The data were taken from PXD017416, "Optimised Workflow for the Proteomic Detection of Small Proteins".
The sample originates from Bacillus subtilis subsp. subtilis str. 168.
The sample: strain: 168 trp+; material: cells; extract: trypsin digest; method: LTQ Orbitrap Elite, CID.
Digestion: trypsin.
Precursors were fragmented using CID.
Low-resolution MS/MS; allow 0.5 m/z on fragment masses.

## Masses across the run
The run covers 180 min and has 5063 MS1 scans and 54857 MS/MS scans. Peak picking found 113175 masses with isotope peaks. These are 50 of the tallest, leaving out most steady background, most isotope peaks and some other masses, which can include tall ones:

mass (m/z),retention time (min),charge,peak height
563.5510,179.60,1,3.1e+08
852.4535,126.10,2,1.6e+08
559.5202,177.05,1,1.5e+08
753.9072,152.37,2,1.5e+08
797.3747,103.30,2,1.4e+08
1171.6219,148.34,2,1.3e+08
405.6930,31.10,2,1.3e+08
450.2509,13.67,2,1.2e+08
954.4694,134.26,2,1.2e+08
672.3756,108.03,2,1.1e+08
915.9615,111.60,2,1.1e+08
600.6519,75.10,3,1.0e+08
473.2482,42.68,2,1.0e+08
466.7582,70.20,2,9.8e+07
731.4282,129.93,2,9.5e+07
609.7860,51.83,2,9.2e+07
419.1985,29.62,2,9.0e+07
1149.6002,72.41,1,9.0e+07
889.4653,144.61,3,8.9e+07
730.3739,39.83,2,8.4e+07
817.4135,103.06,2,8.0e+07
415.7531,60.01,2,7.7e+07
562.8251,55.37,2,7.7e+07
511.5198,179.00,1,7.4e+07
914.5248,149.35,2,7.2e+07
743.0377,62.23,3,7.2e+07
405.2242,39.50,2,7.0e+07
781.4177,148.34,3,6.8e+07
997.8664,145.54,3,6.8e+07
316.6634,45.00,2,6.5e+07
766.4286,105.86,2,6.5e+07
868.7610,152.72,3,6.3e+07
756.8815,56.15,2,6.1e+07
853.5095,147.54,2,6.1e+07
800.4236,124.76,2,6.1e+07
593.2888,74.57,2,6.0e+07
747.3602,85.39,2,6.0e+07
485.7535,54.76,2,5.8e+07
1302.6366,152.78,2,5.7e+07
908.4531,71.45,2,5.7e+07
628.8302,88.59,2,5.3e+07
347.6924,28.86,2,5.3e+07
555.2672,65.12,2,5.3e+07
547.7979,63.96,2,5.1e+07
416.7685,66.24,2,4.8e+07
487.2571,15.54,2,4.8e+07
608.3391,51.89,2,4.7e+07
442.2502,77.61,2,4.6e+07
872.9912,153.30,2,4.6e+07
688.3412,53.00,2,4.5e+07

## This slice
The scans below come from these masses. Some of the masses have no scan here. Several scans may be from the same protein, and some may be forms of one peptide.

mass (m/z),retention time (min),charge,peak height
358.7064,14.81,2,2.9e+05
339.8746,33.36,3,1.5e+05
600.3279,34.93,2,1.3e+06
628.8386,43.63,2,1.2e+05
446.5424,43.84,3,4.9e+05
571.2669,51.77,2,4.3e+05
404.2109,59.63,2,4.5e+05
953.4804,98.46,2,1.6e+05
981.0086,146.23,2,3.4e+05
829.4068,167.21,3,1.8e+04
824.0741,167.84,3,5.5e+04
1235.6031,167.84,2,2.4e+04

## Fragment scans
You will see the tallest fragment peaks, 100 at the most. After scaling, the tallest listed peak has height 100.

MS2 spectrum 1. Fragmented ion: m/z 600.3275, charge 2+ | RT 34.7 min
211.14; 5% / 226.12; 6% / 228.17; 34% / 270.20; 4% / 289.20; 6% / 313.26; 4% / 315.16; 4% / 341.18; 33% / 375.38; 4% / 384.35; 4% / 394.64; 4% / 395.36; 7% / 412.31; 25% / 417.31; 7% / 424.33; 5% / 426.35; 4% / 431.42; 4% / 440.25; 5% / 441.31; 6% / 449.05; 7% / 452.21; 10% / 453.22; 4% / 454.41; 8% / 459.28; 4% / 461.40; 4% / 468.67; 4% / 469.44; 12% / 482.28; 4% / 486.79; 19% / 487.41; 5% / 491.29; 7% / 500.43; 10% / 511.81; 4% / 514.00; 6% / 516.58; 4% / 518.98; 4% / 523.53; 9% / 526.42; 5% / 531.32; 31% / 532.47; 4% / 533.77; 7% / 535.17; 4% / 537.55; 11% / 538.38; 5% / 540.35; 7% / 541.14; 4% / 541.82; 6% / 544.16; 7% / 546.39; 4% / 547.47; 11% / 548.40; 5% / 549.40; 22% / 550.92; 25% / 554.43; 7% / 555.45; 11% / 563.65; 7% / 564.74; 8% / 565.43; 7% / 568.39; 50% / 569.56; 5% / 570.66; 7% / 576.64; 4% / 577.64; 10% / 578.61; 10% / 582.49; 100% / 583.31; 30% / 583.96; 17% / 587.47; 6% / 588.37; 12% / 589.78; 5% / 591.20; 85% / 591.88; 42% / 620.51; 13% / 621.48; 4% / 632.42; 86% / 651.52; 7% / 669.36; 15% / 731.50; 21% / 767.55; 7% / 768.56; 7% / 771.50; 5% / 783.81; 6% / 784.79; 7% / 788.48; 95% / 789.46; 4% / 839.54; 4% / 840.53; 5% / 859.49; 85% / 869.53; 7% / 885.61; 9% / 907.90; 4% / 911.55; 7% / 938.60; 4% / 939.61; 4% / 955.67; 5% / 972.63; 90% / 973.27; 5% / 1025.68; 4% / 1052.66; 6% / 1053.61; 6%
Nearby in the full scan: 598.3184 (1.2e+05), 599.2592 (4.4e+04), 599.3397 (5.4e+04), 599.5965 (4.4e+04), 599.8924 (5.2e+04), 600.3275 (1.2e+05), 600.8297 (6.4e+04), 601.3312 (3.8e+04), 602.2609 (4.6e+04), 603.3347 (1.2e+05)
Matched peaks: 788.48 y7; 972.63 y9; 632.42 y5; 591.20 precursor-H2O²⁺; 859.49 y8; 568.39 b6; 228.17 b2; 341.18 b3; 531.32 y4; 550.92 y10²⁺; 412.31 b4; 731.50 y6; 486.79 y9²⁺; 669.36 b7; 469.44 b5; 452.21 b5-NH3; 417.31 y3; 395.36 b4-NH3; 911.55 b9; 651.52 b7-H2O; 289.20 y2; 211.14 b2-NH3; 569.56 b6+i; 313.26 a3; 532.47 y4+i; 384.35 a4; 1025.68 b10; 789.46 y7+i
Call: VQLAGVTNQNR, probability 0.99

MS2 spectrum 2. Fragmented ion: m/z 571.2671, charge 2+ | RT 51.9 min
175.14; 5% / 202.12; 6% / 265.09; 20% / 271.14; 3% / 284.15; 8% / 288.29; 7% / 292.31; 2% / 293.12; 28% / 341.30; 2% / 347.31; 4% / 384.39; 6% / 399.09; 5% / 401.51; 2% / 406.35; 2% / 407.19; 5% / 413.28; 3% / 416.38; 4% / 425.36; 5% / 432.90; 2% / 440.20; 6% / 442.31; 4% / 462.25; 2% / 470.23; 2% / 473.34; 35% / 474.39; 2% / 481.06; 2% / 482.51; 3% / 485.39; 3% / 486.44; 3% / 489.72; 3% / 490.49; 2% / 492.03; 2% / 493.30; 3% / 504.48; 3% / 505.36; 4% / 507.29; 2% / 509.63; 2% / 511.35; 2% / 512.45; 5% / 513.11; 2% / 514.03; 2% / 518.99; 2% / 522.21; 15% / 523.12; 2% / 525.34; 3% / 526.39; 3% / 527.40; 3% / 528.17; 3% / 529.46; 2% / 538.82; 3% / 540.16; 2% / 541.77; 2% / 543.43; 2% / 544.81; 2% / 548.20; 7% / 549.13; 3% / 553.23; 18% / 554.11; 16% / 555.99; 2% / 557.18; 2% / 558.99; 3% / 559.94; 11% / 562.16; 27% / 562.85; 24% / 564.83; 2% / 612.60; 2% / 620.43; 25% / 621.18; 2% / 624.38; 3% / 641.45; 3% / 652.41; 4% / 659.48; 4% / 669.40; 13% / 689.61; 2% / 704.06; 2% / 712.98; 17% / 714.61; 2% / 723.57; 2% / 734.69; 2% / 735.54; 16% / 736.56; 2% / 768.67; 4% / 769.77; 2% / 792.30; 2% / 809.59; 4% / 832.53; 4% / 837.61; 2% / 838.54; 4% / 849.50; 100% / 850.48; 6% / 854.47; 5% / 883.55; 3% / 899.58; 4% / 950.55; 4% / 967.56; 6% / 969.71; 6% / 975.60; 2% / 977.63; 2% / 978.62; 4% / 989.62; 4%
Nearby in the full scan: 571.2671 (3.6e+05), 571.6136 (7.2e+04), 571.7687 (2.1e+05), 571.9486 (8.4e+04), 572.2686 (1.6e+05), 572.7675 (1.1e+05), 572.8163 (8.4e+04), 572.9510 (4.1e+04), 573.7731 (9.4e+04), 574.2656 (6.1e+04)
Matched peaks: 849.50 y7; 473.34 y4; 293.12 b2; 562.16 precursor-H2O²⁺; 620.43 y5; 265.09 a2; 735.54 y6; 522.21 b4; 669.40 b5; 288.29 y2; 850.48 y7+i; 967.56 b8; 175.14 y1; 407.19 b3; 854.47 b7; 978.62 y8; 950.55 b8-NH3; 416.38 y3; 736.56 y6+i; 474.39 y4+i; 523.12 b4+i
Call: YENDFGQIR, probability 0.99

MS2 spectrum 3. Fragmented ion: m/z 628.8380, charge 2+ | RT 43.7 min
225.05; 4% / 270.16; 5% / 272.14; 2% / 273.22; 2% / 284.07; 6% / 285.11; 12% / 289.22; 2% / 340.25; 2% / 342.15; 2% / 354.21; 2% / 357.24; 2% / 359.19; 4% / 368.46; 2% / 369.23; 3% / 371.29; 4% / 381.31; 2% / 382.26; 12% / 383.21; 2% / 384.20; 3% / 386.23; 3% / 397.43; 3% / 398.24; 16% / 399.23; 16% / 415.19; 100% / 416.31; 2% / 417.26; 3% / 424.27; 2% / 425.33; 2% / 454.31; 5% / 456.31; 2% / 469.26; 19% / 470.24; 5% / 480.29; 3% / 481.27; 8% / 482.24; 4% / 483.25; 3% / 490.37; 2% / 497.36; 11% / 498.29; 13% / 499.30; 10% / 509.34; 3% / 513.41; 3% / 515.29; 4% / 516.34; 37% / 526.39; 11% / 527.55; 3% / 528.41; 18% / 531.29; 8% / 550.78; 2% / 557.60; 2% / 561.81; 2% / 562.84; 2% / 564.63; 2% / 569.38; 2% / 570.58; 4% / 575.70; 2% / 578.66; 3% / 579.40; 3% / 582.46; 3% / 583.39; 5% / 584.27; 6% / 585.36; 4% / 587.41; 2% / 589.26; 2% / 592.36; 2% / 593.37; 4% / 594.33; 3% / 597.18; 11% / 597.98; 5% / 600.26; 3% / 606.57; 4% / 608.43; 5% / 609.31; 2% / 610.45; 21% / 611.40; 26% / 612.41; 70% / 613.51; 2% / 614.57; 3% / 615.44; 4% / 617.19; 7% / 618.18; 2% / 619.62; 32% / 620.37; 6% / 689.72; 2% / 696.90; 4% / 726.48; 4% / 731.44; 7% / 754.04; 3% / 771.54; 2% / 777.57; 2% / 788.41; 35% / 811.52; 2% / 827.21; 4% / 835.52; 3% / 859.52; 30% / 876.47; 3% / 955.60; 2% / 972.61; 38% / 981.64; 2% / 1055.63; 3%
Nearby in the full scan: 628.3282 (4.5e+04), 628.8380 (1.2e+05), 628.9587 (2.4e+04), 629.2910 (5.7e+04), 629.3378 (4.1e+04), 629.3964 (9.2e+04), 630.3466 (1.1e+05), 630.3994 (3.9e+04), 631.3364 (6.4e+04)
Against scan 1, this peptide measures about 57.02 Da heavier. Recurring here: that scan's y2, y3, y4, y6, y7, y8 and y9. Shifted by that mass: that scan's b2 to 285.11, b3 to 398.24, b4 to 469.26, b5 to 526.39, b7 to 726.48.
Matched peaks: 972.61 y9; 788.41 y7; 619.62 precursor-H2O²⁺; 859.52 y8; 469.26 b4; 399.23 y3-H2O; 398.24 b3; 498.29 a5; 285.11 b2; 526.39 b5; 531.29 y4; 731.44 y6; 470.24 b4+i; 608.43 b6-NH3; 726.48 b7; 417.26 y3; 527.55 b5+i; 509.34 b5-NH3; 289.22 y2; 381.31 b3-NH3; 272.14 y2-NH3; 609.31 b6-NH3+i
Call: [+57.0215]-VQLAGVTNQNR, probability 0.70

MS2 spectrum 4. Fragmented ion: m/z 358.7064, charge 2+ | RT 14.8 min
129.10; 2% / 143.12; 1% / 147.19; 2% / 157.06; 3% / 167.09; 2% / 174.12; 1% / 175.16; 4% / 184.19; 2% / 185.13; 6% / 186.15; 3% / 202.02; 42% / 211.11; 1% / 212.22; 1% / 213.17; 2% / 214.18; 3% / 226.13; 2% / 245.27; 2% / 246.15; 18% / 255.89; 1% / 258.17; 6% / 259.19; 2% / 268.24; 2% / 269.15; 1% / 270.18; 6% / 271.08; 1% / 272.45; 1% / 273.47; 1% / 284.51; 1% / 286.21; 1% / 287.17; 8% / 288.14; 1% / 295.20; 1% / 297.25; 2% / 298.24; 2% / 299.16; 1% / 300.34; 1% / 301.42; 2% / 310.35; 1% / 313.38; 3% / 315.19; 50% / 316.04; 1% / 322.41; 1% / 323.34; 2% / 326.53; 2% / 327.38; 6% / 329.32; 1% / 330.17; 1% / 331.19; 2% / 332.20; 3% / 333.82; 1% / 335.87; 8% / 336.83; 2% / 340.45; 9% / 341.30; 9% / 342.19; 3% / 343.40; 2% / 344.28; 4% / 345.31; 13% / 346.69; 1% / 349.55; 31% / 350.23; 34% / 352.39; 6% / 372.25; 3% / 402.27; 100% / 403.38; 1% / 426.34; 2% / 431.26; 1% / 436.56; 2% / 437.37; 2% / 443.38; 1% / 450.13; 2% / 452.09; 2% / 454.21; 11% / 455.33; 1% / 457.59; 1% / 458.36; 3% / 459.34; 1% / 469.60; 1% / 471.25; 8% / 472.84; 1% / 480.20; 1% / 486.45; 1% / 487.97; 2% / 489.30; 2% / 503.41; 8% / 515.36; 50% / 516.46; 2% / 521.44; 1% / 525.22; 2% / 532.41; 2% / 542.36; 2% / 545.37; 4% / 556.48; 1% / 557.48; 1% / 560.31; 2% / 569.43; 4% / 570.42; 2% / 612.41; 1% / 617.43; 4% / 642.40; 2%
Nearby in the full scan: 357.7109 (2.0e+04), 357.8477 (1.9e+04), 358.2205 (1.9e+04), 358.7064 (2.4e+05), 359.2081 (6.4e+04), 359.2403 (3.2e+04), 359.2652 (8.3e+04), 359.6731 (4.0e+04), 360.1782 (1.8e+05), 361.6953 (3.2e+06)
Matched peaks: 402.27 y4; 315.19 b3; 515.36 y5; 202.02 b2; 349.55 precursor-H2O²⁺; 246.15 y2; 345.31 y3; 454.21 b5-NH3; 471.25 b5; 287.17 a3; 258.17 y5²⁺; 185.13 b2-NH3; 175.16 y1; 372.25 b4; 157.06 y1-H2O; 542.36 b6; 298.24 b3-NH3; 516.46 y5+i; 455.33 b5-NH3+i; 403.38 y4+i
Call: SNIGVAR, probability 0.98

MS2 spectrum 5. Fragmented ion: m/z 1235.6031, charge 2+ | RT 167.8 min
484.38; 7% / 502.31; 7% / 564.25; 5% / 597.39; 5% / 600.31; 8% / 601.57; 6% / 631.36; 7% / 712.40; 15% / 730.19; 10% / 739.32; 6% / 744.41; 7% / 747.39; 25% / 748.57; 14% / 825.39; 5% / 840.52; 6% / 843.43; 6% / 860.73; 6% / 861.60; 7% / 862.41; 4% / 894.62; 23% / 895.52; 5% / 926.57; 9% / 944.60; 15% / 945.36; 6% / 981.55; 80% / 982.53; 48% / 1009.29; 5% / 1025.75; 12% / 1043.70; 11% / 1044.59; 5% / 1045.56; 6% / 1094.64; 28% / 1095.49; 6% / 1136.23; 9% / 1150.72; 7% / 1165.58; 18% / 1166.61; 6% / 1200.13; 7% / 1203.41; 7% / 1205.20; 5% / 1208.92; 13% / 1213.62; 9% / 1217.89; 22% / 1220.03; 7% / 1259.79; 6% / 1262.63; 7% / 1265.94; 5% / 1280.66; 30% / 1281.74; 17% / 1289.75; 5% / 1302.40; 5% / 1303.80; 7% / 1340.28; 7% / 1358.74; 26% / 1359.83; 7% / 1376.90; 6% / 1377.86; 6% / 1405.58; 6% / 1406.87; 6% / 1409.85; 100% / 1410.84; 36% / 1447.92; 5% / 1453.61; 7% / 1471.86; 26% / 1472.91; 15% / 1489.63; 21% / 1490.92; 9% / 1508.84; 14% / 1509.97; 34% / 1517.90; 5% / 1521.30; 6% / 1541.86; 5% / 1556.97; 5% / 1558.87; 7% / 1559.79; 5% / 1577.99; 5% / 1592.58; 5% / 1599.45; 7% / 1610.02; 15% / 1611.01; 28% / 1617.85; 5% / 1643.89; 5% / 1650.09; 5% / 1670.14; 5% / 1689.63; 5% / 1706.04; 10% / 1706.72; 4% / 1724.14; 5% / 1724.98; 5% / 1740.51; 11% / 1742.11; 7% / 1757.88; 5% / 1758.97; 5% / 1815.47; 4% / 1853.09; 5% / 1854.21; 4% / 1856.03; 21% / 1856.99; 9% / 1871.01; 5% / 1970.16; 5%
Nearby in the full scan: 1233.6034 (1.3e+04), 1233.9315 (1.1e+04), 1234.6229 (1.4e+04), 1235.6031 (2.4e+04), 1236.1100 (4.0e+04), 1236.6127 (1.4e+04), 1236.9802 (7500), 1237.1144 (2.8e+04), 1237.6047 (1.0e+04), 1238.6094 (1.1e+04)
Matched peaks: 1409.85 y12; 981.55 y8; 982.53 y8+i; 1410.84 y12+i; 1280.66 y11; 1094.64 y9; 1471.86 b14-H2O; 1358.74 b13-H2O; 747.39 y6; 894.62 y7; 1489.63 b14; 1856.03 y16; 1165.58 y10; 1281.74 y11+i; 944.60 b9-H2O; 1610.02 y14; 1472.91 b14-H2O+i; 712.40 b7-H2O; 1508.84 y13; 748.57 y6+i; 1025.75 y18-H2O²⁺; 1043.70 b10-H2O; 1706.04 b16-H2O; 730.19 b7; 1856.99 y16+i; 1490.92 y13-H2O; 600.31 y5; 502.31 b5; 1558.87 b15-H2O; 1262.63 y11-H2O; 1359.83 b13-H2O+i; 484.38 b5-H2O; 861.60 b8; 843.43 b8-H2O; 1095.49 y9+i; 1166.61 y10+i; 1044.59 b10-H2O+i; 1871.01 b17; 895.52 y7+i; 597.39 b6-H2O; 1559.79 b15-H2O+i; 862.41 b8+i
Call: SISDVLDMTVEDALSFFENIPK, probability 0.99

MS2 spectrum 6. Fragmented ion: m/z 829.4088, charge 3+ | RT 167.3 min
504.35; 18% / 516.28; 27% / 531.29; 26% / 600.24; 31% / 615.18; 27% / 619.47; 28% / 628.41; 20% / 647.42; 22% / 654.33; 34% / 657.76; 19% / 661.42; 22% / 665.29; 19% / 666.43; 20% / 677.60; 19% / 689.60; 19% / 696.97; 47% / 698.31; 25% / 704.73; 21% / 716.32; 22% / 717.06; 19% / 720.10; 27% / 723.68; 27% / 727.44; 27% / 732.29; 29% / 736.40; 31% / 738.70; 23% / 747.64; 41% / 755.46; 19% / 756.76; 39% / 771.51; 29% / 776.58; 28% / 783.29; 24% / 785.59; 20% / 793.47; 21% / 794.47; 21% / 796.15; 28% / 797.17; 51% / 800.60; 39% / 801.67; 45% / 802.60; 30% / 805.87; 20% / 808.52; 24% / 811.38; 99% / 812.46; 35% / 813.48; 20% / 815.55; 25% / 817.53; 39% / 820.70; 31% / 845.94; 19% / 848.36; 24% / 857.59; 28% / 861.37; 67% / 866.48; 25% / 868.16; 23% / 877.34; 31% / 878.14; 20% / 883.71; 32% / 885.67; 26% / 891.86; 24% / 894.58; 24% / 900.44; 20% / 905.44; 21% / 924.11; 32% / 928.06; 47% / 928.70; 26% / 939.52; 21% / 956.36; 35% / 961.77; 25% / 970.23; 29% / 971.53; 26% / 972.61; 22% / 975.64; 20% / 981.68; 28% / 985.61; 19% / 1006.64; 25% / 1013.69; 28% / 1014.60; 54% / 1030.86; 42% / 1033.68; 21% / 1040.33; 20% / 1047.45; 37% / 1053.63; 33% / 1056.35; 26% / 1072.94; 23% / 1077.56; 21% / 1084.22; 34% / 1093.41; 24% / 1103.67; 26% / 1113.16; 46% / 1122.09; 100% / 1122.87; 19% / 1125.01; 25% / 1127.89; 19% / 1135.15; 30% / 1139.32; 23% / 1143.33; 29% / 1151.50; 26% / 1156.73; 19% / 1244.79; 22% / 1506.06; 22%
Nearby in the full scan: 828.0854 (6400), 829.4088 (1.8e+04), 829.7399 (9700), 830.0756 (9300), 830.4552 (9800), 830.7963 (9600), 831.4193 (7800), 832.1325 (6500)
Compared with scan 5, this peptide measures about 16.01 Da heavier. Shared peaks include that scan's y5, y6, y7 and y8. Moved by the same mass: that scan's b8 to 877.34.
Matched peaks: 1122.09 b20²⁺; 861.37 b16-H2O²⁺; 797.17 b15²⁺; 696.97 b13²⁺; 1113.16 b20-H2O²⁺; 747.64 y6; 600.24 y5; 877.34 b8; 981.68 y8; 894.58 y7; 661.42 b12²⁺; 1077.56 b10; 878.14 b8+i
Call: SISDVLDM[+15.9949]TVEDALSFFENIPK, probability 0.90

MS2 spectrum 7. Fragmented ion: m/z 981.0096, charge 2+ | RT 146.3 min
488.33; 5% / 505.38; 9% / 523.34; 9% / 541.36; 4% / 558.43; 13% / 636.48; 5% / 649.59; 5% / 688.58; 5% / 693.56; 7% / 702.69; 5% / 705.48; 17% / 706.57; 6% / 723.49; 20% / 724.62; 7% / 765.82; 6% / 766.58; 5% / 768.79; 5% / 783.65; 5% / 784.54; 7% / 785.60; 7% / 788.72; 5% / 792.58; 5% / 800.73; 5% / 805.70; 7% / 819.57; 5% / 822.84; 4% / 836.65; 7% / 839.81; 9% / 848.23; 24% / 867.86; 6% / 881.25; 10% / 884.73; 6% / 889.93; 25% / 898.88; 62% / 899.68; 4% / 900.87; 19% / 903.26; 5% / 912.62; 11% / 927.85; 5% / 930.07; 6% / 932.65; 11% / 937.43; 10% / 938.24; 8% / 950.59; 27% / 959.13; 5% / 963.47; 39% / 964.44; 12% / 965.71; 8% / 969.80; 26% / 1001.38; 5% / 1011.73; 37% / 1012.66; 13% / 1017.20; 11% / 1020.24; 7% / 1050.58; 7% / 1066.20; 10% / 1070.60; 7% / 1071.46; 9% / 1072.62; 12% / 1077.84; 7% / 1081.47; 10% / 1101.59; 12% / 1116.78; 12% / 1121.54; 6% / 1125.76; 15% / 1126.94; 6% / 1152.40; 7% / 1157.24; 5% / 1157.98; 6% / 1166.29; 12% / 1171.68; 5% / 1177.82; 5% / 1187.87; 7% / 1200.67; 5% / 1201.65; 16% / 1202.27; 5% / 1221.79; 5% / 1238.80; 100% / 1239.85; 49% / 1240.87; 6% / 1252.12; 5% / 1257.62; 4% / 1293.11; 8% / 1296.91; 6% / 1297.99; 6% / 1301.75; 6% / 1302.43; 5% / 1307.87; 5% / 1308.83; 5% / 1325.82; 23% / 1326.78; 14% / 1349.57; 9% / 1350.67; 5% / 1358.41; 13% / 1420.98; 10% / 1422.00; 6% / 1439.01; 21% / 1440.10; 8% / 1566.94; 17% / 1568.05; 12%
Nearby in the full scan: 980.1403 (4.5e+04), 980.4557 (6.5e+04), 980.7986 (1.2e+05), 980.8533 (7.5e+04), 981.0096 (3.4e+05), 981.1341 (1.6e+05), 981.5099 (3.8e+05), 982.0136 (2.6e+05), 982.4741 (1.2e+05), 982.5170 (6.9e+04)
Matched peaks: 1238.80 b11; 898.88 b16²⁺; 1239.85 b11+i; 1011.73 b9; 950.59 y8; 848.23 b15²⁺ or y15-H2O²⁺; 1325.82 b12; 1439.01 b13; 723.49 y6; 705.48 y6-H2O; 1566.94 b14; 1125.76 b10; 1326.78 b12+i; 1012.66 b9+i; 1568.05 b14+i; 912.62 b8; 932.65 y8-H2O; 1420.98 b13-H2O; 505.38 y4-H2O; 523.34 y4; 1440.10 b13+i; 724.62 y6+i; 836.65 y7; 706.57 y6-H2O+i; 1126.94 b10+i; 819.57 y7-NH3; 1307.87 b12-H2O; 636.48 y5; 1221.79 b11-NH3
Call: TFADLNHIVNLSLQQTF, probability 0.99

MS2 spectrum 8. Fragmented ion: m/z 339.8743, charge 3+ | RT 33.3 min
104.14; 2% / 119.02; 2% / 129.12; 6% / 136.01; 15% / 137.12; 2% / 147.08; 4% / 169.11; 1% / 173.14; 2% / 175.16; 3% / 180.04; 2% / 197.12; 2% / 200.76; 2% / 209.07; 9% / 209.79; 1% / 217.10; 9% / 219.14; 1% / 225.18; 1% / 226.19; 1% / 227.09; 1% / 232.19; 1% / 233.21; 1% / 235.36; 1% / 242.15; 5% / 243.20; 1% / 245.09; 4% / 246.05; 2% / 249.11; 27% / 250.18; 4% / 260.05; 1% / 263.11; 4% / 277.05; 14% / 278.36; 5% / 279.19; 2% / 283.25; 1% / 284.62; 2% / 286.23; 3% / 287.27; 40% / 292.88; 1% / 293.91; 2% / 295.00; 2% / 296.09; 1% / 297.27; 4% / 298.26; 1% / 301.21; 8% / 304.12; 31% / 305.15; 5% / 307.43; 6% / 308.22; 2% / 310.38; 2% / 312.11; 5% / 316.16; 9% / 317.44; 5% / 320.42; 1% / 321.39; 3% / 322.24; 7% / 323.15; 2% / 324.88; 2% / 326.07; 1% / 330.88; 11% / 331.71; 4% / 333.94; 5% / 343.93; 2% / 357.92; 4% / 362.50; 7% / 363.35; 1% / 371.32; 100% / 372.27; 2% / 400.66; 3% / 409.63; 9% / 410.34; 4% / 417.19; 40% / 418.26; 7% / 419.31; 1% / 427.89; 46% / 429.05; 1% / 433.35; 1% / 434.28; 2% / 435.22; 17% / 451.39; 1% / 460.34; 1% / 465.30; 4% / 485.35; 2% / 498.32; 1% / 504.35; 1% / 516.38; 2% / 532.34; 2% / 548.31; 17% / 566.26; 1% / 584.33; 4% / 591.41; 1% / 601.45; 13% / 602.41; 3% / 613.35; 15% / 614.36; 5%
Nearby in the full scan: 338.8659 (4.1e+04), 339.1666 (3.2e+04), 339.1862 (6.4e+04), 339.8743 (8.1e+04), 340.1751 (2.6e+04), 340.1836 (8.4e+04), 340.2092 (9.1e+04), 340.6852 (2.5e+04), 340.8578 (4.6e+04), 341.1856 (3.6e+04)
Matched peaks: 371.32 y6²⁺; 427.89 y7²⁺; 417.19 y3; 304.12 y2; 249.11 a2; 613.35 y5; 136.01 immonium Y; 277.05 b2; 601.45 b5; 209.07 y3²⁺; 301.21 b5²⁺; 418.26 y3+i; 614.36 y5+i; 602.41 b5+i; 175.16 y1
Call: YLKPVIER, probability 0.99

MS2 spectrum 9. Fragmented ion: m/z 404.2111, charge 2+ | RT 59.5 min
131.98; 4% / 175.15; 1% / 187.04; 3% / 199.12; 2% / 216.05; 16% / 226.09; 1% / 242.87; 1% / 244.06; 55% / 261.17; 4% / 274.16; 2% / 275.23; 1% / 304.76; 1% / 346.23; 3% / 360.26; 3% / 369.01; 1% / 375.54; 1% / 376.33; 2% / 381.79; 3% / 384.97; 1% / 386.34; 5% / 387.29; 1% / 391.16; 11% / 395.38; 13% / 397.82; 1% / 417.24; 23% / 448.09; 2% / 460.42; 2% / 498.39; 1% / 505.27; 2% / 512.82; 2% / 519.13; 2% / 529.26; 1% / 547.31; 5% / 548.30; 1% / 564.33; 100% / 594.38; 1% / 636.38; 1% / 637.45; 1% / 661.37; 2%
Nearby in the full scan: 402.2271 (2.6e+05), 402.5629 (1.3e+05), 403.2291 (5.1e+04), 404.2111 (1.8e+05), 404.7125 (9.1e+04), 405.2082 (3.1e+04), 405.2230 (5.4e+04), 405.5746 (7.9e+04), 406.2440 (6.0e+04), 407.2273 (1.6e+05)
Matched peaks: 564.33 y5; 244.06 b2; 417.24 y4; 216.05 a2; 395.38 precursor-H2O²⁺; 391.16 b3; 261.17 y2; 360.26 y3; 448.09 b4; 661.37 b6
Call: GWFGVNK, probability 0.99

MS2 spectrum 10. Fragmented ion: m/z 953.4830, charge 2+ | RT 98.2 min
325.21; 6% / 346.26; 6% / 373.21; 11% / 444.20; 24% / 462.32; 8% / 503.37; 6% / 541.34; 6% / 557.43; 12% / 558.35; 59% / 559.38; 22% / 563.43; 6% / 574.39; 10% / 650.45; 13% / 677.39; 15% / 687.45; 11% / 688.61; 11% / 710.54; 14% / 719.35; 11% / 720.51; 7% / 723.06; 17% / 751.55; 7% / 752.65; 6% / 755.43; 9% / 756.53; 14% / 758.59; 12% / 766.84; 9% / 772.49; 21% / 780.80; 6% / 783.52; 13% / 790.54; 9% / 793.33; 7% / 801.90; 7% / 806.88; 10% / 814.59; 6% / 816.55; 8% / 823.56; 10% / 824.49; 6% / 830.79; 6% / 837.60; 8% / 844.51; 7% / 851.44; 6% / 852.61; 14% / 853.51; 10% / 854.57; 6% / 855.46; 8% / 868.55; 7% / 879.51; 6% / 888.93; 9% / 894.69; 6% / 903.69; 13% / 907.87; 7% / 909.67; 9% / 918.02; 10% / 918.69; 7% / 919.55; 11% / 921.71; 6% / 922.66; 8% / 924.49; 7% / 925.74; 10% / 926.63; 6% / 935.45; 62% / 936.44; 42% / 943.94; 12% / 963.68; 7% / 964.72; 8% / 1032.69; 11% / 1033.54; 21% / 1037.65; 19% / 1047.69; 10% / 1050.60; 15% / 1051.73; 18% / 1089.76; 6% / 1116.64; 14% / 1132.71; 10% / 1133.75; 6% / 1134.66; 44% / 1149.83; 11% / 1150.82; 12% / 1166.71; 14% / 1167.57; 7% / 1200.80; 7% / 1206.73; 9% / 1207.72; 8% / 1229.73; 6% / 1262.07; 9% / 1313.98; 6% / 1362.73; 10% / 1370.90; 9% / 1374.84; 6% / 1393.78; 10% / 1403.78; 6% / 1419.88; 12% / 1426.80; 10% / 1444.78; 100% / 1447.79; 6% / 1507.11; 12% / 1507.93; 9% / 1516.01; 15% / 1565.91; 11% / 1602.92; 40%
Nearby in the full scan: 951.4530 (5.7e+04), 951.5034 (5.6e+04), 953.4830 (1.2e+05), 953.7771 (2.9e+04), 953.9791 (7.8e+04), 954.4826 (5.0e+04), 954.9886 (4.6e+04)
Matched peaks: 1444.78 y13; 1134.66 y10; 1602.92 y15; 559.38 b5; 772.49 b7; 723.06 y13²⁺; 677.39 y6; 1116.64 b10; 758.59 y14²⁺; 373.21 b3-H2O; 919.55 y8; 1047.69 y9; 1426.80 b13-H2O or y13-H2O; 755.43 b7-NH3; 790.54 y7; 462.32 b4 or y4; 801.90 y15²⁺; 851.44 y16²⁺; 563.43 y5; 1229.73 b11; 541.34 b5-H2O
Call: [+57.0215]-FVSAPNVSQELNTTDVK, probability 0.70

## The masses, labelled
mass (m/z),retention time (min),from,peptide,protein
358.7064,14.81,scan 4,SNIGVAR,secDF
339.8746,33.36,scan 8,YLKPVIER,uvrA
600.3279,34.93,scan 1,VQLAGVTNQNR,secDF
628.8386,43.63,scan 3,[+57.0215]-VQLAGVTNQNR (uncertain),"secDF, if the peptide is right"
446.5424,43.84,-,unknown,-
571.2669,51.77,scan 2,YENDFGQIR,uvrA
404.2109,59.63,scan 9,GWFGVNK,secDF
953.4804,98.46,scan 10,[+57.0215]-FVSAPNVSQELNTTDVK (uncertain),"secDF, if the peptide is right"
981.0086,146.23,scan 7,TFADLNHIVNLSLQQTF,secDF
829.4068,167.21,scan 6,SISDVLDM[+15.9949]TVEDALSFFENIPK,uvrA
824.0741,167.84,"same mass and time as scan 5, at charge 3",SISDVLDMTVEDALSFFENIPK,uvrA
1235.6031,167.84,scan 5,SISDVLDMTVEDALSFFENIPK,uvrA

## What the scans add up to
- Scans 1, 4, 7 and 9: 4 peptides of Protein translocase subunit SecDF (secDF, O32047). These scans cover residues 92-102, 419-425, 522-528 and 656-672 of its 737 residues. Scans 3 and 10 may belong here too.
- Scans 2, 5, 6 and 8: 3 peptides of UvrABC system protein A (uvrA, O34863). These scans cover residues 360-368, 782-803 and 933-940 of its 957 residues.